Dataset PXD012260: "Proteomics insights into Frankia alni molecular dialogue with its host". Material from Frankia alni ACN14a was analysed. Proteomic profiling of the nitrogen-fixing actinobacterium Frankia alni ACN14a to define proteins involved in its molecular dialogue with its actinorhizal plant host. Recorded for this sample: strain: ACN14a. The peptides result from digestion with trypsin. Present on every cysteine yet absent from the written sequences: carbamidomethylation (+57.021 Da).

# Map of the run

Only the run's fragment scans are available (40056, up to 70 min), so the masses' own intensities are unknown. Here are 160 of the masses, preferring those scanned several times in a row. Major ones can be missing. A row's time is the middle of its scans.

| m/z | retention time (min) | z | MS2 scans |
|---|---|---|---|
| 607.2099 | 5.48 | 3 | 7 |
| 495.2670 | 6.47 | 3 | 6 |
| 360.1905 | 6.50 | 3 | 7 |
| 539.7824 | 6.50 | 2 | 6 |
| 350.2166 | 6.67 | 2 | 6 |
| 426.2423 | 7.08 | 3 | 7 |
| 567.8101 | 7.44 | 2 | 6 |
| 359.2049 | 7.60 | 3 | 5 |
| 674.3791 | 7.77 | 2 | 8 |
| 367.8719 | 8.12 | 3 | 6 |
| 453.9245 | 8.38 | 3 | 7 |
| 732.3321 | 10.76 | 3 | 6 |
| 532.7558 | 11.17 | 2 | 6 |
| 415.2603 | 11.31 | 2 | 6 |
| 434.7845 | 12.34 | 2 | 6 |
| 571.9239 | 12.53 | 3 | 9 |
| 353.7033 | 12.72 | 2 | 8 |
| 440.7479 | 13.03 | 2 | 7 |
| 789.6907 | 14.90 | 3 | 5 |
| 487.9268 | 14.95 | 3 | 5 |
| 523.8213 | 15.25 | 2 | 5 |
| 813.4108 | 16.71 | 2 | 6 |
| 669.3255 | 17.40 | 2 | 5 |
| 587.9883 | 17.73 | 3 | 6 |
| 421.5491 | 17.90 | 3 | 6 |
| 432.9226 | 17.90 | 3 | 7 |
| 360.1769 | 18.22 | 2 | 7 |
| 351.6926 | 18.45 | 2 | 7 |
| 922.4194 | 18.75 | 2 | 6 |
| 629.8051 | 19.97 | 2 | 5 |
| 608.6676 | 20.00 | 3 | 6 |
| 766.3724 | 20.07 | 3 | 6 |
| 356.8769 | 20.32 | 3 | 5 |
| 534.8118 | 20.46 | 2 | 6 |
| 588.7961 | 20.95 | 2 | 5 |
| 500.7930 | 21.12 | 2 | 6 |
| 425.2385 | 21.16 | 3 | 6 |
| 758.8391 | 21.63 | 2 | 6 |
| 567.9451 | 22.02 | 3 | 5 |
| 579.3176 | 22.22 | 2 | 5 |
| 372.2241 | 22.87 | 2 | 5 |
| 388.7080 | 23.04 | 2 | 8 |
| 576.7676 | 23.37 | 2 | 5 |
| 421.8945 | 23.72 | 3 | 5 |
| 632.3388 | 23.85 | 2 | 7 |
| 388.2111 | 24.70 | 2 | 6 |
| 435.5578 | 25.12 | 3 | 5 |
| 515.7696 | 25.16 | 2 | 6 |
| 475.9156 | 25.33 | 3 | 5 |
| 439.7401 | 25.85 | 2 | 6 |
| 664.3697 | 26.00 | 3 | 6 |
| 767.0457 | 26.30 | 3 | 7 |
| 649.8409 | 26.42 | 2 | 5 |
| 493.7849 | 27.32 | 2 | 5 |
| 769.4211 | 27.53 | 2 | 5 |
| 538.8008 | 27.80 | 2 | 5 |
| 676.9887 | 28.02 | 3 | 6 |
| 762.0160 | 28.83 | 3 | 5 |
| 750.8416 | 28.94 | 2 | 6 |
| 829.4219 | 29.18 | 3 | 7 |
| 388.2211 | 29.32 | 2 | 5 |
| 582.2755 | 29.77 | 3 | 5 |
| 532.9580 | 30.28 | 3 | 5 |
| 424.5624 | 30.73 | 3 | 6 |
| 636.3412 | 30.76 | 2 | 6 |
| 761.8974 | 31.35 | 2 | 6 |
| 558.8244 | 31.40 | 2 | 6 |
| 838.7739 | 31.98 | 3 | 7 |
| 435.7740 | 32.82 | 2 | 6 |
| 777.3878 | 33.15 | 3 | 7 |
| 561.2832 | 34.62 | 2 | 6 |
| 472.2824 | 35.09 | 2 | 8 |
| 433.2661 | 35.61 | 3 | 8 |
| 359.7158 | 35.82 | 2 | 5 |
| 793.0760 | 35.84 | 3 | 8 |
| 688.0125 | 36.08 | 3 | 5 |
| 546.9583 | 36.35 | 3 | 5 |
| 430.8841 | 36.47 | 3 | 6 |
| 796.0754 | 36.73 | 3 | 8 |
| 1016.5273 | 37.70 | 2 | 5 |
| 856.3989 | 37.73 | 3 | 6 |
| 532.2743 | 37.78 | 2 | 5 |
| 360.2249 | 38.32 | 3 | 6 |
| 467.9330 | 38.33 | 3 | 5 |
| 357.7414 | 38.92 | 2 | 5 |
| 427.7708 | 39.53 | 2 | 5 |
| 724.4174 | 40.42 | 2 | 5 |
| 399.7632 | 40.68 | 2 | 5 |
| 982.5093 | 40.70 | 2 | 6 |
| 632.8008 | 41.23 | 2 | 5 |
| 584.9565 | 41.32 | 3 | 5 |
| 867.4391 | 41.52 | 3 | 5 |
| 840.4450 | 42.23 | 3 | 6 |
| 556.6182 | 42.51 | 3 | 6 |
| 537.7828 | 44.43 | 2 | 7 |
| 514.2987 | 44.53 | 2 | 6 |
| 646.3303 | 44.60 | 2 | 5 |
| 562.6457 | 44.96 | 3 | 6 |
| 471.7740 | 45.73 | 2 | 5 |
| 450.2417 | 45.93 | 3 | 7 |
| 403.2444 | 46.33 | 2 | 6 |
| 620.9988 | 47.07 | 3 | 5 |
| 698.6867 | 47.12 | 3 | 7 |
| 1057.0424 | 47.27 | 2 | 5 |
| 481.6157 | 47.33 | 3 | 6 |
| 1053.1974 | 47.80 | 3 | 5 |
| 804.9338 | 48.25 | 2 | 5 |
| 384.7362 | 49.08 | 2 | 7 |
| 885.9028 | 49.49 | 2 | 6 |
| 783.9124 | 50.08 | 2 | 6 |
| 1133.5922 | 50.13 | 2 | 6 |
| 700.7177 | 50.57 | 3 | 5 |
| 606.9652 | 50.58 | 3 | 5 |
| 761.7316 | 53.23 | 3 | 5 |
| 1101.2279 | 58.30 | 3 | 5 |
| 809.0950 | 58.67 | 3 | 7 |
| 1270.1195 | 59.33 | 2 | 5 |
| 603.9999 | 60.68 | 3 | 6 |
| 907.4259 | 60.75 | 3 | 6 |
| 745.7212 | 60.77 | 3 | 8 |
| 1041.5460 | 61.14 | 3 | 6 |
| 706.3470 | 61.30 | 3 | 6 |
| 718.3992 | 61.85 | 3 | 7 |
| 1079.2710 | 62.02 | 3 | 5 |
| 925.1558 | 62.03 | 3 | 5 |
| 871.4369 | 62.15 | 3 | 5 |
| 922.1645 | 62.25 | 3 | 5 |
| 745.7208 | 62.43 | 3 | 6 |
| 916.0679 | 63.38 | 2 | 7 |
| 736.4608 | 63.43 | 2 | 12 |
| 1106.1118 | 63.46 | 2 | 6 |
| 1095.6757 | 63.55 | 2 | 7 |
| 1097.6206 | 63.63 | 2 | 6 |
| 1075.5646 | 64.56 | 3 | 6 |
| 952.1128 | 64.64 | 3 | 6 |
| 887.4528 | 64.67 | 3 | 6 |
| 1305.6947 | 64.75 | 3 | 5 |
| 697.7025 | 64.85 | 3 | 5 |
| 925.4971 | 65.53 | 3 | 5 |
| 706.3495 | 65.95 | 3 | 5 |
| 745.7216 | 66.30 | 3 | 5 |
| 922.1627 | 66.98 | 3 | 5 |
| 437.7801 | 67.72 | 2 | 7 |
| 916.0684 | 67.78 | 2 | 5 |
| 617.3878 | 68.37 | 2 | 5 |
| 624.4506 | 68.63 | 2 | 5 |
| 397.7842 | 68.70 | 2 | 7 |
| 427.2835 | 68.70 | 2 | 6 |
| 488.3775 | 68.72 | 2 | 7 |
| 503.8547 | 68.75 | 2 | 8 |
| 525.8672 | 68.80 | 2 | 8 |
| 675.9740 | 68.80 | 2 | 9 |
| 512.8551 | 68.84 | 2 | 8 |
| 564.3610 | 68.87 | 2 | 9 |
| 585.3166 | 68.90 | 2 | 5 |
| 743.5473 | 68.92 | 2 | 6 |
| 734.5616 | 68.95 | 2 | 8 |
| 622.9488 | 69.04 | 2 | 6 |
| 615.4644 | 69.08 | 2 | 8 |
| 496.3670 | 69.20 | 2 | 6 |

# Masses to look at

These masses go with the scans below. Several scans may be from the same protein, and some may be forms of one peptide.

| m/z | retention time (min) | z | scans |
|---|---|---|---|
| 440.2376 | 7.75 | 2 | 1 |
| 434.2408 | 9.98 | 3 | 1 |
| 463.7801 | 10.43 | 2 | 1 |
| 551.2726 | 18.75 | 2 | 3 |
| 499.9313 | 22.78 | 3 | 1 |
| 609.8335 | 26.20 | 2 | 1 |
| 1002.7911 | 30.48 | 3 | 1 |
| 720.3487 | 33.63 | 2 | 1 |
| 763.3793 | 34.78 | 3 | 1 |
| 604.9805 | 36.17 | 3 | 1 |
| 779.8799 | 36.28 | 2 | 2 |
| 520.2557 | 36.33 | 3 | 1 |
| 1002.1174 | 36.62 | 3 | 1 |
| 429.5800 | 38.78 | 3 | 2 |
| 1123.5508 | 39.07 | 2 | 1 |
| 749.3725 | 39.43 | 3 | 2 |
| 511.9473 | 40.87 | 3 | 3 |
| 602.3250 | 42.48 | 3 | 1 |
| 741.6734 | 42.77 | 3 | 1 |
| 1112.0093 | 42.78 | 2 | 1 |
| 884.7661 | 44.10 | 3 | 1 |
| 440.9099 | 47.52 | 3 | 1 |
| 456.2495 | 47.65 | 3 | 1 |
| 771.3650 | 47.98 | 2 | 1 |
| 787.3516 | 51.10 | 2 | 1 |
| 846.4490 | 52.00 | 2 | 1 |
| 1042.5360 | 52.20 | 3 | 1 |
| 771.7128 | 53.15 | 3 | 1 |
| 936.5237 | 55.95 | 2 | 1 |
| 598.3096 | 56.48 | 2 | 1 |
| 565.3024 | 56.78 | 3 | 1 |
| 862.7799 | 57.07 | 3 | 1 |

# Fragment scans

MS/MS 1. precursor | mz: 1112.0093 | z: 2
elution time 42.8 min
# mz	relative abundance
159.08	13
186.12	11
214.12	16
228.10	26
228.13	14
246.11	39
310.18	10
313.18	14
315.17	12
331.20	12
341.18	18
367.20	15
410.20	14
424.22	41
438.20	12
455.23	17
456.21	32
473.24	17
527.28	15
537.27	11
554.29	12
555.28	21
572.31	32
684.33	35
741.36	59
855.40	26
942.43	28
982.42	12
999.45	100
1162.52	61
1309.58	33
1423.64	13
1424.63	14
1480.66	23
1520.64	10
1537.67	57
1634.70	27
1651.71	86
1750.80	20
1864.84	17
Proposed peptide: TGSINVNGGNFYGSNGPYGGYK
Match confidence: 0.99
Next best: n/a
Protein: Aldehyde dehydrogenase (FRAAL0315, Q0RTV7)
Peak labels: 159.08 = b2+, 186.12 = int(NV-CO), 214.12 = int(NV), 228.10 = b3-H2O+, 228.13 = int(IN), 246.11 = b3+, 310.18 = y2+, 315.17 = int(SIN), 341.18 = b4-H2O+, 367.20 = y3+, 424.22 = y4+, 455.23 = b5-H2O+, 456.21 = b5-NH3+, 473.24 = b5+, 554.29 = b6-H2O+, 555.28 = b6-NH3+, 572.31 = b6+, 684.33 = y6+, 741.36 = y7+, 855.40 = y8+, 942.43 = y9+, 982.42 = y10-NH3+, 999.45 = y10+, 1162.52 = y11+, 1309.58 = y12+, 1423.64 = y13+, 1424.63 = y13+ isotope, 1480.66 = y14+, 1520.64 = y15-NH3+, 1537.67 = y15+, 1634.70 = y16-NH3+, 1651.71 = y16+, 1750.80 = y17+, 1864.84 = y18+

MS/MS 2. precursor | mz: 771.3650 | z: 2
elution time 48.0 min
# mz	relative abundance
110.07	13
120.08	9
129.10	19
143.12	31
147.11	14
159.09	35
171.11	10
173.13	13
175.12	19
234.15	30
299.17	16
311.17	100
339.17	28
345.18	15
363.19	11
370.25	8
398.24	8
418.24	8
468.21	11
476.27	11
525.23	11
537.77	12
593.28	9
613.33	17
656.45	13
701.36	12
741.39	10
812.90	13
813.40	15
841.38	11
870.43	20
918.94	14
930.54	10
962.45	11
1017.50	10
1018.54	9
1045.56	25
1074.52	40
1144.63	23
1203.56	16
Proposed peptide: [-17.0265]-QGGIEGFEQHLESK
Match confidence: 0.99
Next best: n/a
Protein: Aldehyde dehydrogenase (FRAAL0315, Q0RTV7)
Peak labels: 110.07 = Imm-H, 120.08 = Imm-F, 129.10 = y1-H2O+, 143.12 = int(GI-CO), 147.11 = y1+, 171.11 = int(GI), 234.15 = y2+, 311.17 = a4+, 339.17 = b4+, 345.18 = y3-H2O+, 363.19 = y3+, 468.21 = b5+, 476.27 = y4+, 525.23 = b6+, 537.77 = y9++, 593.28 = y10-H2O++, 613.33 = y5+, 741.39 = y6+, 870.43 = y7+, 1017.50 = y8+, 1074.52 = y9+, 1203.56 = y10+

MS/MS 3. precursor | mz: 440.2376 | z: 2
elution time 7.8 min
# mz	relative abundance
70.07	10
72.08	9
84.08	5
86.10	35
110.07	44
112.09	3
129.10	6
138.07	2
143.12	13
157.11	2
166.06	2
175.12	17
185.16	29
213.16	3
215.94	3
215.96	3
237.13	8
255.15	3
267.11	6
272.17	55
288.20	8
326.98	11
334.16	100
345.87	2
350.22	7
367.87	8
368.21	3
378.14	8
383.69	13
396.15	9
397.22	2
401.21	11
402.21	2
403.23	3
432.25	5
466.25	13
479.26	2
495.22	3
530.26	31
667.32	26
Proposed peptide: IVHEEPR
Match confidence: 0.99
Next best: n/a
Protein: Serine-threonine protein kinase (AfsK-like) (FRAAL1820, Q0RPR0)
Peak labels: 70.07 = Imm-P, 72.08 = Imm-V, 86.10 = Imm-L/I, 110.07 = Imm-H, 112.09 = Imm-R-NH3, 157.11 = y1-H2O+, 175.12 = y1+, 185.16 = a2+, 213.16 = b2+, 237.13 = int(VH), 255.15 = y2-NH3+, 267.11 = int(HE), 272.17 = y2+, 334.16 = y5++, 350.22 = b3+, 378.14 = int(HEE-H2O), 383.69 = y6++, 396.15 = int(HEE), 401.21 = y3+, 479.26 = b4+, 495.22 = int(VHEE), 530.26 = y4+, 667.32 = y5+

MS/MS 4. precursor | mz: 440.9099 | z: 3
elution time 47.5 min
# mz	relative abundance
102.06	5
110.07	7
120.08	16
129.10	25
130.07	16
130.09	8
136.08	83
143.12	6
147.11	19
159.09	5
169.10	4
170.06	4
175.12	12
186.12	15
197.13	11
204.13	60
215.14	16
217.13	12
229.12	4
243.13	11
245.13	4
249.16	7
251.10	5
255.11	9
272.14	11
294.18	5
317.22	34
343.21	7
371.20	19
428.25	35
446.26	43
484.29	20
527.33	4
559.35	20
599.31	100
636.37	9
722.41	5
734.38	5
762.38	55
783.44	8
Proposed peptide: DRVLDYIEIGK
Match confidence: 0.99
Next best: n/a
Protein: Aldehyde dehydrogenase (FRAAL0315, Q0RTV7)
Peak labels: 102.06 = Imm-E, 129.10 = y1-H2O+, 130.09 = y1-NH3+, 136.08 = Imm-Y, 147.11 = y1+, 186.12 = y2-H2O+, 204.13 = y2+, 215.14 = int(IE-CO), 229.12 = int(LD), 243.13 = int(IE), 255.11 = b2-NH3+, 272.14 = b2+, 317.22 = y3+, 343.21 = a3+, 371.20 = b3+, 428.25 = y4-H2O+, 446.26 = y4+, 484.29 = b4+, 559.35 = y5+, 599.31 = b5+, 722.41 = y6+, 734.38 = a6+, 762.38 = b6+

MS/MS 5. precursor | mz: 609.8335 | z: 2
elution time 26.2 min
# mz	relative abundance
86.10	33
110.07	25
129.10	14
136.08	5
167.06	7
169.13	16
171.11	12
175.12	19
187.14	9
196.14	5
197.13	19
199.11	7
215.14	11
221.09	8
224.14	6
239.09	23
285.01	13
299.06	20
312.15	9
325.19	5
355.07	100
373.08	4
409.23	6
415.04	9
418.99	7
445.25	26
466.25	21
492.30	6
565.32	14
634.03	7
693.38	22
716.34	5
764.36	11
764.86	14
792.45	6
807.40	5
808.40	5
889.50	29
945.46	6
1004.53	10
Proposed peptide: LTDPVQVGPHR
Match confidence: 0.99
Next best: n/a
Protein: Serine-threonine protein kinase (AfsK-like) (FRAAL1820, Q0RPR0)
Peak labels: 86.10 = Imm-L/I, 110.07 = Imm-H, 175.12 = y1+, 187.14 = a2+, 197.13 = b2-H2O+, 215.14 = b2+, 312.15 = b3-H2O+, 325.19 = int(PVQ), 409.23 = y3+, 445.25 = y8++, 466.25 = y4+, 565.32 = y5+, 693.38 = y6+, 792.45 = y7+, 889.50 = y8+, 1004.53 = y9+

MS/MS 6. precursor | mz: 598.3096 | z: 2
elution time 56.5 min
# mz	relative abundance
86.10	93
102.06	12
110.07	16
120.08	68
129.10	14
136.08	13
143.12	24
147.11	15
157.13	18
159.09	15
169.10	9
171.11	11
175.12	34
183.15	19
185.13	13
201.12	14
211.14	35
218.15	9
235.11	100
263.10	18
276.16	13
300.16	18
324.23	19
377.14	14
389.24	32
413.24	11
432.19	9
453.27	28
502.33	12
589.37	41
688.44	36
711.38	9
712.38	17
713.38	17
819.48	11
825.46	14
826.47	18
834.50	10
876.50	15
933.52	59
Proposed peptide: DFGGMVSLTLR
Match confidence: 0.99
Next best: n/a
Protein: Cystathionine gamma-synthase, PLP-dependent (metB, Q0RSL0)
Peak labels: 86.10 = Imm-L/I, 120.08 = Imm-F, 175.12 = y1+, 201.12 = int(SL), 235.11 = a2+, 263.10 = b2+, 377.14 = b4+, 502.33 = y4+, 589.37 = y5+, 688.44 = y6+, 819.48 = y7+, 876.50 = y8+, 933.52 = y9+

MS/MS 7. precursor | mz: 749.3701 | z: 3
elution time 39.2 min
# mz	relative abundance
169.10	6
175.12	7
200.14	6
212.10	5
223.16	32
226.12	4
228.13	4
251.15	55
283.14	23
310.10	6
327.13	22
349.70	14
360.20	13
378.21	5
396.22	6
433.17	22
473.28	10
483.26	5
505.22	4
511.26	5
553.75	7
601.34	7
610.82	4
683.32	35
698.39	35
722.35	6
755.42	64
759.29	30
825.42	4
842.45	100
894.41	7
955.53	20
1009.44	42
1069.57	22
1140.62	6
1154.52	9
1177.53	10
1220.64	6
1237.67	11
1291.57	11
Proposed peptide: HLPYGDPNDPANLSGPQINAR
Match confidence: 0.99
Next best: n/a
Protein: Aldehyde dehydrogenase (FRAAL0315, Q0RTV7)
Peak labels: 169.10 = int(PA), 175.12 = y1+, 200.14 = int(NL-CO), 212.10 = int(PN), 223.16 = a2+, 226.12 = int(PQ), 228.13 = int(NL), 251.15 = b2+, 283.14 = int(PAN), 327.13 = int(DPN), 349.70 = y6++, 360.20 = y3+, 378.21 = y7++, 396.22 = int(PANL), 433.17 = int(PYGD), 473.28 = y4+, 483.26 = int(PANLS), 505.22 = b9++, 511.26 = b4+, 553.75 = b10++, 601.34 = y5+, 610.82 = y12-NH3++, 683.32 = b6+, 698.39 = y6+, 755.42 = y7+, 825.42 = y8-NH3+, 842.45 = y8+, 894.41 = b8+, 955.53 = y9+, 1009.44 = b9+, 1069.57 = y10+, 1140.62 = y11+, 1177.53 = b11+, 1220.64 = y12-NH3+, 1237.67 = y12+, 1291.57 = b12+

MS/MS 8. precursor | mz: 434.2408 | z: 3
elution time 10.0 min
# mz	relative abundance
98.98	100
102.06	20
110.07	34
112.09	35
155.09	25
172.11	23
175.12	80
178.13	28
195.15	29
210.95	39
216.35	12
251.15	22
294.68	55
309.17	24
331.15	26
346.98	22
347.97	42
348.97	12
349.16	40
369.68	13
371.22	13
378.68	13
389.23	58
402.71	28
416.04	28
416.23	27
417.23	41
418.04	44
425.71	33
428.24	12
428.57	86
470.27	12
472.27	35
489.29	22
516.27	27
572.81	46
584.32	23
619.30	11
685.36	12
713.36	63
Proposed peptide: RIAEGGEVTGRR
Match confidence: 0.99
Next best: n/a
Protein: Orotate phosphoribosyltransferase (pyrE, Q0RRU5)
Peak labels: 102.06 = Imm-E, 112.09 = Imm-R-NH3, 175.12 = y1+, 294.68 = y5++, 371.22 = y3-NH3+, 416.23 = y8++, 428.24 = precursor-H2O+++, 428.57 = precursor-NH3+++, 470.27 = b4+, 472.27 = y4-NH3+, 489.29 = y4+, 516.27 = y10++, 572.81 = y11++, 584.32 = b6+, 685.36 = a7+, 713.36 = b7+

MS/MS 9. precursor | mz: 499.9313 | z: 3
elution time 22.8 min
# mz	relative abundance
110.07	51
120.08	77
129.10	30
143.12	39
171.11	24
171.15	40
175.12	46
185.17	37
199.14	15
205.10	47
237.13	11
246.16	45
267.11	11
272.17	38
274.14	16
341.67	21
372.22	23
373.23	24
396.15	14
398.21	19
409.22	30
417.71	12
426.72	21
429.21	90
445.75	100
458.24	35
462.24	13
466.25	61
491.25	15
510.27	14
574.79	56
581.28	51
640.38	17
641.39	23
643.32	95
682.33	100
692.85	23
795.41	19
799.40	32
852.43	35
Relative to scan 3, the neutral mass is about 618.31 Da heavier. Shared peaks include scan 3's y1+. Moved by the same mass, divided by the ion's charge: scan 3's y5++ to 643.32 (y10++ here), y6++ to 692.85 (y11++ here).
Proposed peptide: IVHEEPRLDYAR
Match confidence: 0.99
Next best: n/a
Protein: Serine-threonine protein kinase (AfsK-like) (FRAAL1820, Q0RPR0)
Peak labels: 110.07 = Imm-H, 175.12 = y1+, 185.17 = a2+, 246.16 = y2+, 396.15 = int(HEE), 409.22 = y3+, 429.21 = y10+++, 445.75 = y7++, 462.24 = y11+++, 510.27 = y8++, 574.79 = y9++, 643.32 = y10++, 692.85 = y11++
Apparently also in the isolation window: FGLTDGHPR (2+), giving 205.10 = b2+, 272.17 = y2+, 466.25 = y4+, 581.28 = y5+, 682.33 = y6+, 795.41 = y7+, 852.43 = y8+

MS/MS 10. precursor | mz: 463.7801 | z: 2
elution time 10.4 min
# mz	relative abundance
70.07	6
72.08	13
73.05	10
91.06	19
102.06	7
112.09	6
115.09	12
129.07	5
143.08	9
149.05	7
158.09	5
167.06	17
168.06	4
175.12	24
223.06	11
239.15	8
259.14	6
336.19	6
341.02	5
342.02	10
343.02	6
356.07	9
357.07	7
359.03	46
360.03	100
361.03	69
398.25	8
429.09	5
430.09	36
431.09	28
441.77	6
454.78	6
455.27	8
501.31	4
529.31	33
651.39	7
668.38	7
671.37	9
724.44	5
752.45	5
Proposed peptide: AAVRPGVTR
Match confidence: 0.99
Next best: n/a
Protein: Cystathionine gamma-synthase, PLP-dependent (metB, Q0RSL0)
Peak labels: 70.07 = Imm-P, 72.08 = Imm-V, 112.09 = Imm-R-NH3, 115.09 = a2+, 143.08 = b2+, 158.09 = y1-NH3+, 175.12 = y1+, 239.15 = b5-H2O++, 259.14 = y2-NH3+, 398.25 = b4+, 454.78 = precursor-H2O++, 455.27 = precursor-NH3++, 529.31 = y5+, 651.39 = b7+, 668.38 = y6-NH3+, 724.44 = a8+, 752.45 = b8+

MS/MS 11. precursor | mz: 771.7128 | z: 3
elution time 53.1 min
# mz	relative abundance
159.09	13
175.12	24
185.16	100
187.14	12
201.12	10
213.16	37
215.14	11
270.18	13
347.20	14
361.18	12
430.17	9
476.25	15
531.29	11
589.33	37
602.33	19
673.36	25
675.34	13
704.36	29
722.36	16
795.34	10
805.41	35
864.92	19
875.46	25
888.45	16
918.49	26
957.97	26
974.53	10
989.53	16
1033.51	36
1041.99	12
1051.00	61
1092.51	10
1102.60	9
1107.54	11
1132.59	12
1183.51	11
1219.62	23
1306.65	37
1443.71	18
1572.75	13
Proposed peptide: VLGEWGVEHSSVDLTDLEATR
Match confidence: 0.90
Next best: n/a
Protein: Cystathionine gamma-synthase, PLP-dependent (metB, Q0RSL0)
Peak labels: 159.09 = Imm-W, 175.12 = y1+, 185.16 = a2+, 187.14 = int(LT-CO), 213.16 = b2+, 215.14 = int(LT), 270.18 = b3+, 347.20 = y3+, 430.17 = int(GEWG), 476.25 = y4+, 589.33 = y5+, 704.36 = y6+, 722.36 = y13++, 805.41 = y7+, 864.92 = y16++, 918.49 = y8+, 957.97 = y17++, 1033.51 = y9+, 1041.99 = y19-H2O++, 1051.00 = y19++, 1107.54 = y20++, 1132.59 = y10+, 1219.62 = y11+, 1306.65 = y12+, 1443.71 = y13+, 1572.75 = y14+

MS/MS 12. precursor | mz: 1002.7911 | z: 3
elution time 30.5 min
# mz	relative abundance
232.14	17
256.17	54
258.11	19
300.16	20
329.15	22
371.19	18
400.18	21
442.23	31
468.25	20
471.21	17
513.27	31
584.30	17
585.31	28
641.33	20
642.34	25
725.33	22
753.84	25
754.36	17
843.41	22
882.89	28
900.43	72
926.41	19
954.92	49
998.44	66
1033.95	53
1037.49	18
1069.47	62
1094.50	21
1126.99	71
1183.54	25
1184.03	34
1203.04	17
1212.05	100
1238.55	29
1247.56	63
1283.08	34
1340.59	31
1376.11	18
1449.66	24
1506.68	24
Proposed peptide: AALADAAGLDAASGSGGGSGPGGGSGHGGGSGPGGAAGR
Match confidence: 0.99
Next best: n/a
Protein: Serine-threonine protein kinase (AfsK-like) (FRAAL1820, Q0RPR0)
Peak labels: 232.14 = y2+, 256.17 = b3+, 258.11 = int(ADA), 300.16 = int(LAD), 329.15 = int(ADAA), 371.19 = int(ALAD), 442.23 = b5+, 513.27 = b6+, 584.30 = b7+, 585.31 = y7+, 641.33 = b8+, 642.34 = y8+, 725.33 = y19++, 753.84 = y20++, 843.41 = y11+, 882.89 = y24++, 900.43 = y12+, 926.41 = y25++, 954.92 = y26++, 998.44 = y27++, 1033.95 = y28++, 1037.49 = y13+, 1069.47 = y29++, 1094.50 = y14+, 1126.99 = y30++, 1183.54 = y31++, 1203.04 = y32-H2O++, 1212.05 = y32++, 1238.55 = y16+, 1247.56 = y33++, 1283.08 = y34++, 1340.59 = y35++, 1376.11 = y36++, 1449.66 = y19+, 1506.68 = y20+

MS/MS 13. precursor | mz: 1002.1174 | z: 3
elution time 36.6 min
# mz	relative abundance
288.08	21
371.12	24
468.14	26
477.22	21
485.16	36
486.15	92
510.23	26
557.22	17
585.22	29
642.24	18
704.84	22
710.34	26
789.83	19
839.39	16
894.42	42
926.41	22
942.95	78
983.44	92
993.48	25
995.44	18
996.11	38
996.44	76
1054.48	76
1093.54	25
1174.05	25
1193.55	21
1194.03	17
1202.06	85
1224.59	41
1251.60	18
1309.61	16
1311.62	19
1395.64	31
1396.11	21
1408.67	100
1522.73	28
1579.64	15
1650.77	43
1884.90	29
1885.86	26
Proposed peptide: QSGDDVGCTVTPHGANPSGLAGSETVYGDR
Match confidence: 0.99
Next best: n/a
Protein: Serine-threonine protein kinase (AfsK-like) (FRAAL1820, Q0RPR0)
Peak labels: 288.08 = int(GDD), 371.12 = b4-NH3+, 477.22 = int(PHGAN), 485.16 = b5-H2O+, 486.15 = b5-NH3+, 510.23 = y4+, 585.22 = b6-NH3+, 642.24 = b7-NH3+, 704.84 = y14++, 710.34 = y6+, 789.83 = b16-H2O++, 839.39 = y7+, 894.42 = y18++, 926.41 = y8+, 942.95 = y19++, 983.44 = y9+, 993.48 = y20++, 996.11 = precursor-H2O+++, 996.44 = precursor-NH3+++, 1054.48 = y10+, 1093.54 = y22++, 1193.55 = y24-NH3++, 1202.06 = y24++, 1224.59 = y12+, 1251.60 = y25++, 1311.62 = y13+, 1408.67 = y14+, 1522.73 = y15+, 1579.64 = b16-NH3+, 1650.77 = y17+, 1884.90 = y19+

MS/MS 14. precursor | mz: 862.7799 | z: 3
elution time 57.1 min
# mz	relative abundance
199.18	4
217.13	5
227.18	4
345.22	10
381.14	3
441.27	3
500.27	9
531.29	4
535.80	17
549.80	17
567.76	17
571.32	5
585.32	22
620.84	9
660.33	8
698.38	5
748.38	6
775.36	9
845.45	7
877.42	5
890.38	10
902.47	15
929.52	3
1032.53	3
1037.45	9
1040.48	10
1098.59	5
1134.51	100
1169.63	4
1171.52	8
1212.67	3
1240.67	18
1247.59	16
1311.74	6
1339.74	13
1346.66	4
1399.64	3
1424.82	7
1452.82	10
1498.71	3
Proposed peptide: VAREEIFGPVAAVIPFDDEADAVR
Match confidence: 0.99
Next best: n/a
Protein: Aldehyde dehydrogenase (FRAAL0315, Q0RTV7)
Peak labels: 345.22 = y3+, 500.27 = b9++, 531.29 = y5+, 549.80 = b10++, 567.76 = y10++, 585.32 = b11++, 620.84 = b12++, 660.33 = y6+, 698.38 = b6+, 775.36 = y7+, 845.45 = b7+, 890.38 = y8+, 902.47 = b8+, 1037.45 = y9+, 1098.59 = b10+, 1134.51 = y10+, 1169.63 = b11+, 1212.67 = a12+, 1240.67 = b12+, 1247.59 = y11+, 1311.74 = a13+, 1339.74 = b13+, 1346.66 = y12+, 1424.82 = a14+, 1452.82 = b14+
Apparently also in the isolation window: LIVDLMYEGGISQMR (2+), giving 227.18 = b2+, 441.27 = b4+, 748.38 = y7+, 877.42 = y8+, 1040.48 = y9+, 1171.52 = y10+, 1399.64 = y12+, 1498.71 = y13+

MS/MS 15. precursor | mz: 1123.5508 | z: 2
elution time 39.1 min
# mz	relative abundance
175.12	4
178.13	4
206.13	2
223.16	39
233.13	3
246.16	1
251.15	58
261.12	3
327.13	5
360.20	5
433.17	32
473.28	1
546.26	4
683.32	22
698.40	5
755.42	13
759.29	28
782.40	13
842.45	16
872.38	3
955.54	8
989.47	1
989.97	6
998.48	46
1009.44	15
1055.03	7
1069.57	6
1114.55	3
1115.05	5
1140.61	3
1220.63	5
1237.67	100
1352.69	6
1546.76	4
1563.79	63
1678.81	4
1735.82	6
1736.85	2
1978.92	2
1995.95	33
Same neutral mass as scan 7, at another charge and at about the same time. The peaks in common include scan 7's y4+, y6+, y7+, y8+, y9+, y10+, y11+ and y12+.
Proposed peptide: HLPYGDPNDPANLSGPQINAR
Match confidence: 0.99
Next best: n/a
Protein: Aldehyde dehydrogenase (FRAAL0315, Q0RTV7)
Peak labels: 175.12 = y1+, 223.16 = a2+, 233.13 = int(PY-CO), 246.16 = y2+, 251.15 = b2+, 261.12 = int(PY), 327.13 = int(DPN), 360.20 = y3+, 433.17 = int(PYGD), 473.28 = y4+, 683.32 = b6+, 698.40 = y6+, 755.42 = y7+, 782.40 = y15++, 842.45 = y8+, 955.54 = y9+, 989.47 = y19-H2O++, 989.97 = y19-NH3++, 998.48 = y19++, 1009.44 = b9+, 1055.03 = y20++, 1069.57 = y10+, 1114.55 = precursor-H2O++, 1115.05 = precursor-NH3++, 1140.61 = y11+, 1220.63 = y12-NH3+, 1237.67 = y12+, 1352.69 = y13+, 1546.76 = y15-NH3+, 1563.79 = y15+, 1678.81 = y16+, 1735.82 = y17+, 1978.92 = y19-NH3+, 1995.95 = y19+

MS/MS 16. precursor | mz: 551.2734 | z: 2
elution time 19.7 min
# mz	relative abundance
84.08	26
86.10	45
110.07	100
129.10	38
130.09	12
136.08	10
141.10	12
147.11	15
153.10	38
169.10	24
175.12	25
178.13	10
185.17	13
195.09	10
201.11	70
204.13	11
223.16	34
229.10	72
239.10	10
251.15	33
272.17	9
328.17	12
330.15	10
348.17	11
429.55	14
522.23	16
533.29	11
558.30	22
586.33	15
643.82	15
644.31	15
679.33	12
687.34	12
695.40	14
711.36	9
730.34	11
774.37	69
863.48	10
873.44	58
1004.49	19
Proposed peptide: PMVSESGAAPR
Match confidence: 0.99
Next best: n/a
Protein: Metallo-beta-lactamase rhodanese-like domain protein (FRAAL6737, Q0RB28)
Peak labels: 175.12 = y1+, 201.11 = a2+, 229.10 = b2+, 272.17 = y2+, 328.17 = b3+, 558.30 = y6+, 687.34 = y7+, 774.37 = y8+, 873.44 = y9+, 1004.49 = y10+

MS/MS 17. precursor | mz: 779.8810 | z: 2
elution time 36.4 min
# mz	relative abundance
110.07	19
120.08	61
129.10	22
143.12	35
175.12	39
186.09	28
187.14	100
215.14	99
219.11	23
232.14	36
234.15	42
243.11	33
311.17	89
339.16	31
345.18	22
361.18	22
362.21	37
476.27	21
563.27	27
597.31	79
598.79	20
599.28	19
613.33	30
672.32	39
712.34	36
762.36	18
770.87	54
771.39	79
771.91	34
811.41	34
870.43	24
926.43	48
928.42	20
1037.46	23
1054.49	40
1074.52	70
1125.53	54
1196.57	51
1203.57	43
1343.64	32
Compared with scan 2, this peptide measures about 17.03 Da heavier. Shared peaks include that scan's y2+, y4+, y5+, y7+, y9+ and y10+.
Proposed peptide: QGGIEGFEQHLESK
Match confidence: 0.99
Next best: n/a
Protein: Aldehyde dehydrogenase (FRAAL0315, Q0RTV7)
Peak labels: 110.07 = Imm-H, 120.08 = Imm-F, 129.10 = y1-H2O+, 186.09 = b2+, 234.15 = y2+, 243.11 = b3+, 339.16 = b4-NH3+, 345.18 = y3-H2O+, 476.27 = y4+, 598.79 = b11++, 613.33 = y5+, 770.87 = precursor-H2O++, 870.43 = y7+, 928.42 = b9-H2O+, 1074.52 = y9+, 1196.57 = b11+, 1203.57 = y10+
Apparently also in the isolation window: TLFAAQDVDHVEGR (2+), giving 175.12 = y1+, 215.14 = b2+, 232.14 = y2+, 361.18 = y3+, 362.21 = b3+, 597.31 = y5+, 712.34 = y6+, 811.41 = y7+, 926.43 = y8+, 1054.49 = y9+, 1125.53 = y10+, 1343.64 = y12+

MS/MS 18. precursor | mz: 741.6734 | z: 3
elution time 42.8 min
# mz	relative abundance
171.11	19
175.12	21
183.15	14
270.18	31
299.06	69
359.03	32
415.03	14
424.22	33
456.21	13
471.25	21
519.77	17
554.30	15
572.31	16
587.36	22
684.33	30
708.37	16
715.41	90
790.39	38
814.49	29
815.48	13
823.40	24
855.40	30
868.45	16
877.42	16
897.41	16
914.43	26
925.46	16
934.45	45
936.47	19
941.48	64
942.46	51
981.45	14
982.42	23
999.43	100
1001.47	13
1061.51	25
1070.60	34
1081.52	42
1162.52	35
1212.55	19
Same neutral mass as scan 1, in a different charge state and at about the same time. Shared peaks include that scan's b6+, y4+, y6+, y8+, y10+ and y11+.
Proposed peptide: TGSINVNGGNFYGSNGPYGGYK
Match confidence: 0.90
Next best: n/a
Protein: Aldehyde dehydrogenase (FRAAL0315, Q0RTV7)
Peak labels: 424.22 = y4+, 456.21 = b5-NH3+, 554.30 = b6-H2O+, 572.31 = b6+, 684.33 = y6+, 855.40 = y8+, 897.41 = b10-NH3+, 914.43 = b10+, 981.45 = y10-H2O+, 982.42 = y10-NH3+, 999.43 = y10+, 1061.51 = b11+, 1162.52 = y11+
Apparently also in the isolation window: IGVMFGSPETTTGGK (2+), giving 171.11 = b2+, 270.18 = b3+, 790.39 = y8+, 877.42 = y9+, 934.45 = y10+, 1081.52 = y11+, 1212.55 = y12+

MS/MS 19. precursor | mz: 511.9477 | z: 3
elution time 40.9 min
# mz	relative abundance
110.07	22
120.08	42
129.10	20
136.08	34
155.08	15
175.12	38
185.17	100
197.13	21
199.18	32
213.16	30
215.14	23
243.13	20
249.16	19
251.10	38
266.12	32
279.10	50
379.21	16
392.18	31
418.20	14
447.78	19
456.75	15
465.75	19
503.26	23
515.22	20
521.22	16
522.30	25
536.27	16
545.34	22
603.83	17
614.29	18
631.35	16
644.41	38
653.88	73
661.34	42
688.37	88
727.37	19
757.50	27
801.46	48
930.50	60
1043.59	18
Proposed peptide: VLDYIEIGKAEGAR
Match confidence: 0.99
Next best: n/a
Protein: Aldehyde dehydrogenase (FRAAL0315, Q0RTV7)
Peak labels: 136.08 = Imm-Y, 175.12 = y1+, 185.17 = a2+, 213.16 = b2+, 215.14 = int(IE-CO), 243.13 = int(IE), 251.10 = int(DY-CO), 279.10 = int(DY), 392.18 = int(LDY), 456.75 = y9-H2O++, 465.75 = y9++, 503.26 = y5+, 521.22 = int(DYIE), 522.30 = y10++, 603.83 = y11++, 631.35 = y6+, 661.34 = y12++, 688.37 = y7+, 801.46 = y8+, 930.50 = y9+, 1043.59 = y10+

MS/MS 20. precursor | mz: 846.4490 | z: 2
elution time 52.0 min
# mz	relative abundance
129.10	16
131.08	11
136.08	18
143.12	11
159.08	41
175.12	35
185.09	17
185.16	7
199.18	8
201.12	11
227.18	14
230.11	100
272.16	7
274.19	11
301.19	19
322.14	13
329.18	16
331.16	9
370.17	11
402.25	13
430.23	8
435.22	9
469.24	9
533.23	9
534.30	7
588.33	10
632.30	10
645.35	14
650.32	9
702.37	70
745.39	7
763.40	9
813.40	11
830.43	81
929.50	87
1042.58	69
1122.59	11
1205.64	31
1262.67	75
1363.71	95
Proposed peptide: SAAVTGYLVQGGWQVR
Match confidence: 0.99
Next best: n/a
Protein: Metallo-beta-lactamase rhodanese-like domain protein (FRAAL6737, Q0RB28)
Peak labels: 131.08 = a2+, 136.08 = Imm-Y, 159.08 = b2+, 175.12 = y1+, 201.12 = int(VT), 230.11 = b3+, 272.16 = int(AVT), 274.19 = y2+, 301.19 = a4+, 322.14 = int(TGY), 329.18 = b4+, 402.25 = y3+, 430.23 = b5+, 435.22 = int(TGYL), 469.24 = b6-H2O+, 588.33 = y4+, 632.30 = b7-H2O+, 645.35 = y5+, 650.32 = b7+, 702.37 = y6+, 745.39 = b8-H2O+, 763.40 = b8+, 813.40 = y7-NH3+, 830.43 = y7+, 929.50 = y8+, 1042.58 = y9+, 1205.64 = y10+, 1262.67 = y11+, 1363.71 = y12+

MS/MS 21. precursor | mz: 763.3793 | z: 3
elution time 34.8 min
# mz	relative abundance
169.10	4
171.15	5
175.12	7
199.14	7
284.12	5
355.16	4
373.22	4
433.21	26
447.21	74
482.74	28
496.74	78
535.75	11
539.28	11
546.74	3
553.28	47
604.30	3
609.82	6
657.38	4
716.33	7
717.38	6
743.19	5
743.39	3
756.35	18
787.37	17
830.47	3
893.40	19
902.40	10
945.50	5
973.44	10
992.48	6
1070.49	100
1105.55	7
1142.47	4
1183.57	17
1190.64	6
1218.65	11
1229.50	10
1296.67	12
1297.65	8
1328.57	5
Proposed peptide: AVCRPGDHVIIPADAYGGTYR
Match confidence: 0.99
Next best: n/a
Protein: Cystathionine gamma-synthase, PLP-dependent (metB, Q0RSL0)
Peak labels: 169.10 = int(PA), 175.12 = y1+, 284.12 = int(PAD), 355.16 = int(PADA), 447.21 = b8++, 496.74 = b9++, 535.75 = y10++, 609.82 = b11++, 716.33 = y6+, 756.35 = b7+, 787.37 = y7+, 893.40 = b8+, 902.40 = y8+, 973.44 = y9+, 992.48 = b9+, 1070.49 = y10+, 1105.55 = b10+, 1183.57 = y11+, 1190.64 = a11+, 1218.65 = b11+, 1296.67 = y12+

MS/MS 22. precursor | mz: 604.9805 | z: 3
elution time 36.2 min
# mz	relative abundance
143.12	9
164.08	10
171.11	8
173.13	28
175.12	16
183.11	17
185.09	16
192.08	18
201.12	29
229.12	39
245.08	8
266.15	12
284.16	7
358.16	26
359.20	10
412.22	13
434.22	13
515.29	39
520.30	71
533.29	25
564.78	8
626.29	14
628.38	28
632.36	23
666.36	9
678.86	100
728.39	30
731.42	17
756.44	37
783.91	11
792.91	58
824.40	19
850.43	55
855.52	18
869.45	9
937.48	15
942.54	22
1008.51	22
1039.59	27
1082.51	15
Proposed peptide: LDEVPREQDVVVVCR
Match confidence: 0.99
Next best: n/a
Protein: Metallo-beta-lactamase rhodanese-like domain protein (FRAAL6737, Q0RB28)
Peak labels: 175.12 = y1+, 201.12 = a2+, 229.12 = b2+, 245.08 = int(DE), 358.16 = b3+, 434.22 = y3+, 533.29 = y4+, 626.29 = int(PREQD), 632.36 = y5+, 678.86 = y11++, 728.39 = y12++, 731.42 = y6+, 783.91 = y13-H2O++, 792.91 = y13++, 850.43 = y14++, 1082.51 = b9+
Apparently also in the isolation window: VAPSVQLGVSPR (2+), giving 171.11 = b2+, 359.20 = y3+, 515.29 = y5+, 628.38 = y6+, 756.44 = y7+, 942.54 = y9+, 1039.59 = y10+

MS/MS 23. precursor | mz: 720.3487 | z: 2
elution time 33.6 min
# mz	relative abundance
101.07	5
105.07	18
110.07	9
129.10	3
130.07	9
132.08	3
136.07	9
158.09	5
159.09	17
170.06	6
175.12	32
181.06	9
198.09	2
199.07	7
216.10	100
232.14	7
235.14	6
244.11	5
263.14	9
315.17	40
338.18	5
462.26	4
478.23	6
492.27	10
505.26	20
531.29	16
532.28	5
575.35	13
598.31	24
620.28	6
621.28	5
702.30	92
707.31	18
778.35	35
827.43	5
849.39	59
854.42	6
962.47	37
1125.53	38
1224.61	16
Proposed peptide: SQVYLAASDCAVR
Match confidence: 0.99
Next best: n/a
Protein: Serine-threonine protein kinase (AfsK-like) (FRAAL1820, Q0RPR0)
Peak labels: 101.07 = Imm-Q, 136.07 = Imm-Y, 158.09 = y1-NH3+, 175.12 = y1+, 198.09 = b2-H2O+, 199.07 = b2-NH3+, 216.10 = b2+, 235.14 = int(VY-CO), 263.14 = int(VY), 315.17 = b3+, 478.23 = b4+, 505.26 = y4+, 620.28 = y5+, 707.31 = y6+, 778.35 = y7+, 849.39 = y8+, 962.47 = y9+, 1125.53 = y10+, 1224.61 = y11+

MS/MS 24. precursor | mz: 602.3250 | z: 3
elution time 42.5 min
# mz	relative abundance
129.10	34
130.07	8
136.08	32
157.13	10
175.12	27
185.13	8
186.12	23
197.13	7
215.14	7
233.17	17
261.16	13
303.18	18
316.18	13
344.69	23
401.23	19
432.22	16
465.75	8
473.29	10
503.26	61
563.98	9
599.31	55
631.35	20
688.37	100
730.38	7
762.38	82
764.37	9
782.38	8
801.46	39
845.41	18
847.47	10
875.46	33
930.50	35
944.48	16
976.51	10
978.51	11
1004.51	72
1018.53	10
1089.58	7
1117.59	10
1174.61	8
Relative to scan 19, this peptide measures about 271.13 Da heavier. The peaks in common include scan 19's y1+, y5+, y6+, y7+, y8+, y9+ and y9++.
Proposed peptide: DRVLDYIEIGKAEGAR
Match confidence: 0.99
Next best: n/a
Protein: Aldehyde dehydrogenase (FRAAL0315, Q0RTV7)
Peak labels: 136.08 = Imm-Y, 175.12 = y1+, 186.12 = int(GK), 303.18 = y3+, 316.18 = y6++, 344.69 = y7++, 401.23 = y8++, 432.22 = y4+, 465.75 = y9++, 503.26 = y5+, 563.98 = y15+++, 599.31 = b5+, 631.35 = y6+, 688.37 = y7+, 762.38 = b6+, 801.46 = y8+, 875.46 = b7+, 930.50 = y9+, 976.51 = a8+, 1004.51 = b8+, 1117.59 = b9+, 1174.61 = b10+

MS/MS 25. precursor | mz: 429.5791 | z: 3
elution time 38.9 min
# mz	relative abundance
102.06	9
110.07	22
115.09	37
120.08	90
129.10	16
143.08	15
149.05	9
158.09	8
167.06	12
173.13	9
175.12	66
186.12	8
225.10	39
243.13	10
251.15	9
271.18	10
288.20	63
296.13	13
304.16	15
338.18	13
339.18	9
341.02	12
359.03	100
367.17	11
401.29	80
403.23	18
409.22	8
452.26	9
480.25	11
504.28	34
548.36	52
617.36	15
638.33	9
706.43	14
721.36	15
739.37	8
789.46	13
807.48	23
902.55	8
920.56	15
Proposed peptide: AASHLTGTFLLR
Match confidence: 0.99
Next best: n/a
Protein: Orotate phosphoribosyltransferase (pyrE, Q0RRU5)
Peak labels: 110.07 = Imm-H, 115.09 = a2+, 120.08 = Imm-F, 143.08 = b2+, 158.09 = y1-NH3+, 175.12 = y1+, 225.10 = int(SH), 251.15 = int(HL), 271.18 = y2-NH3+, 288.20 = y2+, 296.13 = int(ASH), 338.18 = int(SHL), 339.18 = a4+, 367.17 = b4+, 401.29 = y3+, 409.22 = int(ASHL), 452.26 = y8-NH3++, 480.25 = b5+, 548.36 = y4+, 638.33 = b7+, 706.43 = y6+, 721.36 = b8-H2O+, 739.37 = b8+, 789.46 = y7-H2O+, 807.48 = y7+, 902.55 = y8-H2O+, 920.56 = y8+

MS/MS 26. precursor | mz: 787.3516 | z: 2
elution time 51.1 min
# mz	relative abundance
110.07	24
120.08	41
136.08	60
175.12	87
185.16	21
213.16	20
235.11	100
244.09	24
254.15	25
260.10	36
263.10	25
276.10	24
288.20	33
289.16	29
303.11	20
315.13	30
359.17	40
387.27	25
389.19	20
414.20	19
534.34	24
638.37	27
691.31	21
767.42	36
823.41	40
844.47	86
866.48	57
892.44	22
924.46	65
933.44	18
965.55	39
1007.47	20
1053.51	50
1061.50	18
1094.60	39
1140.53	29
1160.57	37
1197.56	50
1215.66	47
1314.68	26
Proposed peptide: DFNGSETCEFVLR
Match confidence: 0.99
Next best: n/a
Protein: Serine-threonine protein kinase (AfsK-like) (FRAAL1820, Q0RPR0)
Peak labels: 120.08 = Imm-F, 175.12 = y1+, 235.11 = a2+, 263.10 = b2+, 288.20 = y2+, 387.27 = y3+, 534.34 = y4+, 823.41 = y6+, 924.46 = y7+, 1053.51 = y8+, 1140.53 = y9+, 1197.56 = y10+
Apparently also in the isolation window: ASIM[+15.9949]QIAADQGYEVVEQHVVR (3+), giving 638.37 = y5+, 767.42 = y6+, 866.48 = y7+, 965.55 = y8+, 1094.60 = y9+, 1314.68 = y11+

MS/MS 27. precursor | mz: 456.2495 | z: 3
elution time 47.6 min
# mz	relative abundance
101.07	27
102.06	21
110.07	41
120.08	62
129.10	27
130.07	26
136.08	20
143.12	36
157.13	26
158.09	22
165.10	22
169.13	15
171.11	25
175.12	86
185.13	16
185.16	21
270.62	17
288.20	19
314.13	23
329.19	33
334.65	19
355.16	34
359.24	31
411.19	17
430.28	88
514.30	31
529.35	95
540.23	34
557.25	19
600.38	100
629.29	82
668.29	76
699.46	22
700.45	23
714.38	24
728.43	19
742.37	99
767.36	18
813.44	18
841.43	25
Proposed peptide: PTDPEQVAVAALR
Match confidence: 0.99
Next best: n/a
Protein: Serine-threonine protein kinase (AfsK-like) (FRAAL1820, Q0RPR0)
Peak labels: 101.07 = Imm-Q, 102.06 = Imm-E, 157.13 = int(AL-CO), 158.09 = y1-NH3+, 171.11 = a2+, 175.12 = y1+, 185.13 = int(AL), 288.20 = y2+, 314.13 = b3+, 355.16 = int(PEQ), 359.24 = y3+, 411.19 = b4+, 430.28 = y4+, 529.35 = y5+, 540.23 = b5+, 600.38 = y6+, 668.29 = b6+, 699.46 = y7+, 767.36 = b7+

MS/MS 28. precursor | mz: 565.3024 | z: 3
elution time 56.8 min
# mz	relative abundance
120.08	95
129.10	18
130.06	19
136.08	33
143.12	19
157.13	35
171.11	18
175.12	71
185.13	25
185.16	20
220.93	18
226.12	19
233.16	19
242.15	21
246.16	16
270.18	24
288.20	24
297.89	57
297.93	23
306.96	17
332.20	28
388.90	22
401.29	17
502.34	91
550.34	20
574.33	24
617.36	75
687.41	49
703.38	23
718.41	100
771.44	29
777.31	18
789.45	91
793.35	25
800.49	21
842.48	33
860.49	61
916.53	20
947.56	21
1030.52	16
Proposed peptide: VGLAFSAGMAATDTLLR
Match confidence: 0.99
Next best: n/a
Protein: Cystathionine gamma-synthase, PLP-dependent (metB, Q0RSL0)
Peak labels: 120.08 = Imm-F, 129.10 = a2+, 143.12 = int(GL-CO), 157.13 = int(LA-CO), 171.11 = int(GL), 175.12 = y1+, 185.13 = int(LA), 242.15 = int(GLA), 270.18 = b3+, 288.20 = y2+, 332.20 = int(LAF), 401.29 = y3+, 502.34 = y4+, 617.36 = y5+, 703.38 = b8+, 718.41 = y6+, 771.44 = y7-H2O+, 789.45 = y7+, 842.48 = y8-H2O+, 860.49 = y8+

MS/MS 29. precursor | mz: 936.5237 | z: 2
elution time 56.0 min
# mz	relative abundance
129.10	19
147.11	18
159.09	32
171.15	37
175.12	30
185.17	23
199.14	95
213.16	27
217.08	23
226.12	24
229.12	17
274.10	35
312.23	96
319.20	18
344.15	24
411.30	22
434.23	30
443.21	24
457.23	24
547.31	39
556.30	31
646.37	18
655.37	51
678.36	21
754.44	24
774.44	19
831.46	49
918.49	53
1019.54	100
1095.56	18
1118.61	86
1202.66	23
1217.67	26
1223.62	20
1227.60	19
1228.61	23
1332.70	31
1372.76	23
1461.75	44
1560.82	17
Proposed peptide: VVLVEDVVTSGGAVLDATK
Match confidence: 0.99
Next best: n/a
Protein: Orotate phosphoribosyltransferase (pyrE, Q0RRU5)
Peak labels: 129.10 = y1-H2O+, 147.11 = y1+, 171.15 = a2+, 185.17 = int(VL-CO), 199.14 = b2+, 213.16 = int(VL), 229.12 = int(VE), 312.23 = b3+, 319.20 = y3+, 344.15 = int(VED), 411.30 = b4+, 434.23 = y4+, 443.21 = int(VEDV), 457.23 = int(LVED), 547.31 = y5+, 646.37 = y6+, 655.37 = b6+, 754.44 = b7+, 774.44 = y8+, 831.46 = y9+, 918.49 = y10+, 1019.54 = y11+, 1118.61 = y12+, 1217.67 = y13+, 1332.70 = y14+, 1461.75 = y15+, 1560.82 = y16+

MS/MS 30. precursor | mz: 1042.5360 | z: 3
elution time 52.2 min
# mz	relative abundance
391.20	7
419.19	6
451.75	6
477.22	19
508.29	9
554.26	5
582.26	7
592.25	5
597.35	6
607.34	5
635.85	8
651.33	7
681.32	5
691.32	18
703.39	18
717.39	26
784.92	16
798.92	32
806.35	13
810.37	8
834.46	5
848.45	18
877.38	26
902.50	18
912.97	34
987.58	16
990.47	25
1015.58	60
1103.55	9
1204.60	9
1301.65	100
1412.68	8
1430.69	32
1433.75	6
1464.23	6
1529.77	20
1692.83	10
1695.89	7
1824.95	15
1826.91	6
Proposed peptide: VVAGGGRPAHLPTGYYVEPTLLADVDNGMR
Match confidence: 0.99
Next best: n/a
Protein: Aldehyde dehydrogenase (FRAAL0315, Q0RTV7)
Peak labels: 419.19 = int(PTGY), 451.75 = b10++, 477.22 = y4+, 508.29 = b11++, 582.26 = int(PTGYY), 592.25 = y5+, 597.35 = b7+, 607.34 = b13++, 635.85 = b14++, 651.33 = y12++, 681.32 = int(PTGYYV), 691.32 = y6+, 717.39 = b15++, 798.92 = b16++, 806.35 = y7+, 848.45 = b17++, 877.38 = y8+, 902.50 = b10+, 912.97 = b18++, 987.58 = a11+, 990.47 = y9+, 1015.58 = b11+, 1103.55 = y10+, 1204.60 = y11+, 1301.65 = y12+, 1412.68 = y13-H2O+, 1430.69 = y13+, 1464.23 = y28++, 1529.77 = y14+, 1692.83 = y15+, 1695.89 = b17+, 1824.95 = b18+

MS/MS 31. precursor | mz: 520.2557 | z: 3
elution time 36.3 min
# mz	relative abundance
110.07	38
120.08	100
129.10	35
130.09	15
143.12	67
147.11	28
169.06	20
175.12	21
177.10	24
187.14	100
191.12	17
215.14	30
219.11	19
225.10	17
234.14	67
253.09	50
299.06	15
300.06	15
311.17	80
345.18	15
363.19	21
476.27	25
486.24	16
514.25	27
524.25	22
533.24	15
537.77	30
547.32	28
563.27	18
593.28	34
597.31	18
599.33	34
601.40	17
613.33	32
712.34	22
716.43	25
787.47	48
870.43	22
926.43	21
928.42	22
Same neutral mass as scan 17, at another charge and at about the same time. Recurring here: scan 17's y2+, y4+, y5+ and y7+.
Proposed peptide: QGGIEGFEQHLESK
Match confidence: 0.99
Next best: n/a
Protein: Aldehyde dehydrogenase (FRAAL0315, Q0RTV7)
Peak labels: 110.07 = Imm-H, 120.08 = Imm-F, 129.10 = y1-H2O+, 130.09 = y1-NH3+, 147.11 = y1+, 169.06 = b2-NH3+, 225.10 = b3-H2O+, 234.14 = y2+, 345.18 = y3-H2O+, 363.19 = y3+, 476.27 = y4+, 514.25 = precursor-H2O+++, 524.25 = b6-H2O+, 533.24 = b10-H2O++, 537.77 = y9++, 593.28 = y10-H2O++, 613.33 = y5+, 870.43 = y7+, 928.42 = b9-H2O+

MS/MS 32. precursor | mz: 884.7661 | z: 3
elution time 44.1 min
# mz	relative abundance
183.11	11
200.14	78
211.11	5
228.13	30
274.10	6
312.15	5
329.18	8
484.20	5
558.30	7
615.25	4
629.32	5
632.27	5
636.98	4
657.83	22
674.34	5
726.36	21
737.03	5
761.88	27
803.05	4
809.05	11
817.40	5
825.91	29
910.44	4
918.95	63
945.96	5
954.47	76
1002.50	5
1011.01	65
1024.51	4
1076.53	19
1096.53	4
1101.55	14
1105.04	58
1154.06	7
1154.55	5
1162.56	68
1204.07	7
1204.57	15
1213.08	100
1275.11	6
Proposed peptide: NLTDGMLAWQAHGRPMVSESGAAPR
Match confidence: 0.99
Next best: n/a
Protein: Metallo-beta-lactamase rhodanese-like domain protein (FRAAL6737, Q0RB28)
Peak labels: 200.14 = a2+, 211.11 = b2-NH3+, 228.13 = b2+, 274.10 = int(TDG), 312.15 = b3-NH3+, 329.18 = b3+, 484.20 = b5-NH3+, 558.30 = y6+, 615.25 = b6-NH3+, 629.32 = y12++, 632.27 = b6+, 657.83 = y13++, 726.36 = y14++, 761.88 = y15++, 809.05 = y23+++, 817.40 = y16-NH3++, 825.91 = y16++, 910.44 = y17-NH3++, 918.95 = y17++, 945.96 = y18-NH3++, 954.47 = y18++, 1002.50 = y19-NH3++, 1011.01 = y19++, 1076.53 = y20++, 1096.53 = y21-NH3++, 1101.55 = y11+, 1105.04 = y21++, 1162.56 = y22++, 1204.07 = y23-H2O++, 1204.57 = y23-NH3++, 1213.08 = y23++

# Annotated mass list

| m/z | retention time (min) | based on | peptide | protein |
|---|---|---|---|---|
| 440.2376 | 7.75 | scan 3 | IVHEEPR | Serine-threonine protein kinase (AfsK-like) (Q0RPR0) |
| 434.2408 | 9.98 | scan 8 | RIAEGGEVTGRR | pyrE |
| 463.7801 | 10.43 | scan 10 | AAVRPGVTR | metB |
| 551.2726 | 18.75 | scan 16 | PMVSESGAAPR | Metallo-beta-lactamase rhodanese-like domain protein (Q0RB28) |
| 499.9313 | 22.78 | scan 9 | IVHEEPRLDYAR | Serine-threonine protein kinase (AfsK-like) (Q0RPR0) |
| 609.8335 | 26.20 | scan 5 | LTDPVQVGPHR | Serine-threonine protein kinase (AfsK-like) (Q0RPR0) |
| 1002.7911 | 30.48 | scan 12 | AALADAAGLDAASGSGGGSGPGGGSGHGGGSGPGGAAGR | Serine-threonine protein kinase (AfsK-like) (Q0RPR0) |
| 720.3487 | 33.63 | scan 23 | SQVYLAASDCAVR | Serine-threonine protein kinase (AfsK-like) (Q0RPR0) |
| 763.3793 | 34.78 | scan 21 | AVCRPGDHVIIPADAYGGTYR | metB |
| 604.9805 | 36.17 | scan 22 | LDEVPREQDVVVVCR | Metallo-beta-lactamase rhodanese-like domain protein (Q0RB28) |
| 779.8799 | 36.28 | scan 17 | QGGIEGFEQHLESK | Aldehyde dehydrogenase (Q0RTV7) |
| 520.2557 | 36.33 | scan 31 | QGGIEGFEQHLESK | Aldehyde dehydrogenase (Q0RTV7) |
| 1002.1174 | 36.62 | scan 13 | QSGDDVGCTVTPHGANPSGLAGSETVYGDR | Serine-threonine protein kinase (AfsK-like) (Q0RPR0) |
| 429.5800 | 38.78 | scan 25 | AASHLTGTFLLR | pyrE |
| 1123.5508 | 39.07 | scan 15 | HLPYGDPNDPANLSGPQINAR | Aldehyde dehydrogenase (Q0RTV7) |
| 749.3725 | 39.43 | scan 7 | HLPYGDPNDPANLSGPQINAR | Aldehyde dehydrogenase (Q0RTV7) |
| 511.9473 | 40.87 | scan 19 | VLDYIEIGKAEGAR | Aldehyde dehydrogenase (Q0RTV7) |
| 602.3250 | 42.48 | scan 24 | DRVLDYIEIGKAEGAR | Aldehyde dehydrogenase (Q0RTV7) |
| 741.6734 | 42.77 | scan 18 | TGSINVNGGNFYGSNGPYGGYK | Aldehyde dehydrogenase (Q0RTV7) |
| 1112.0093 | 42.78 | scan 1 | TGSINVNGGNFYGSNGPYGGYK | Aldehyde dehydrogenase (Q0RTV7) |
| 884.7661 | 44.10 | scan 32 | NLTDGMLAWQAHGRPMVSESGAAPR | Metallo-beta-lactamase rhodanese-like domain protein (Q0RB28) |
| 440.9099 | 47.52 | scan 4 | DRVLDYIEIGK | Aldehyde dehydrogenase (Q0RTV7) |
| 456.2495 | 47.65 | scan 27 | PTDPEQVAVAALR | Serine-threonine protein kinase (AfsK-like) (Q0RPR0) |
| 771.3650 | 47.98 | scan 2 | [-17.0265]-QGGIEGFEQHLESK | Aldehyde dehydrogenase (Q0RTV7) |
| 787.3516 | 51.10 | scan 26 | DFNGSETCEFVLR | Serine-threonine protein kinase (AfsK-like) (Q0RPR0) |
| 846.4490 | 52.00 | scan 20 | SAAVTGYLVQGGWQVR | Metallo-beta-lactamase rhodanese-like domain protein (Q0RB28) |
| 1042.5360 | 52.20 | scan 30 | VVAGGGRPAHLPTGYYVEPTLLADVDNGMR | Aldehyde dehydrogenase (Q0RTV7) |
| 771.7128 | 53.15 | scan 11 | VLGEWGVEHSSVDLTDLEATR | metB |
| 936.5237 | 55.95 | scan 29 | VVLVEDVVTSGGAVLDATK | pyrE |
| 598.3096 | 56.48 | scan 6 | DFGGMVSLTLR | metB |
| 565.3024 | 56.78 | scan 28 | VGLAFSAGMAATDTLLR | metB |
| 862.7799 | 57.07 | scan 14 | VAREEIFGPVAAVIPFDDEADAVR | Aldehyde dehydrogenase (Q0RTV7) |

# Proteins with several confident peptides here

- Scans 1, 2, 4, 7, 14, 15, 17, 18, 19, 24, 30 and 31: 8 peptides of Aldehyde dehydrogenase (FRAAL0315, Q0RTV7). These scans cover residues 325-345, 348-417, 447-468 and 475-488 of its 494 residues.
- Scans 3, 5, 9, 12, 13, 23, 26 and 27: 8 peptides of Serine-threonine protein kinase (AfsK-like) (FRAAL1820, Q0RPR0). These scans cover residues 2-25, 232-243, 271-309, 450-479, 538-550 and 578-590 of its 595 residues.
- Scans 6, 10, 11, 21 and 28: 5 peptides of Cystathionine gamma-synthase, PLP-dependent (metB, Q0RSL0). These scans cover residues 75-112, 117-146 and 302-312 of its 392 residues.
- Scans 8, 25 and 29: 3 peptides of Orotate phosphoribosyltransferase (pyrE, Q0RRU5). These scans cover residues 13-24 and 99-129 of its 177 residues.
- Scans 16, 20, 22 and 32: 4 peptides of Metallo-beta-lactamase rhodanese-like domain protein (FRAAL6737, Q0RB28). These scans cover residues 55-69 and 74-114 of its 116 residues.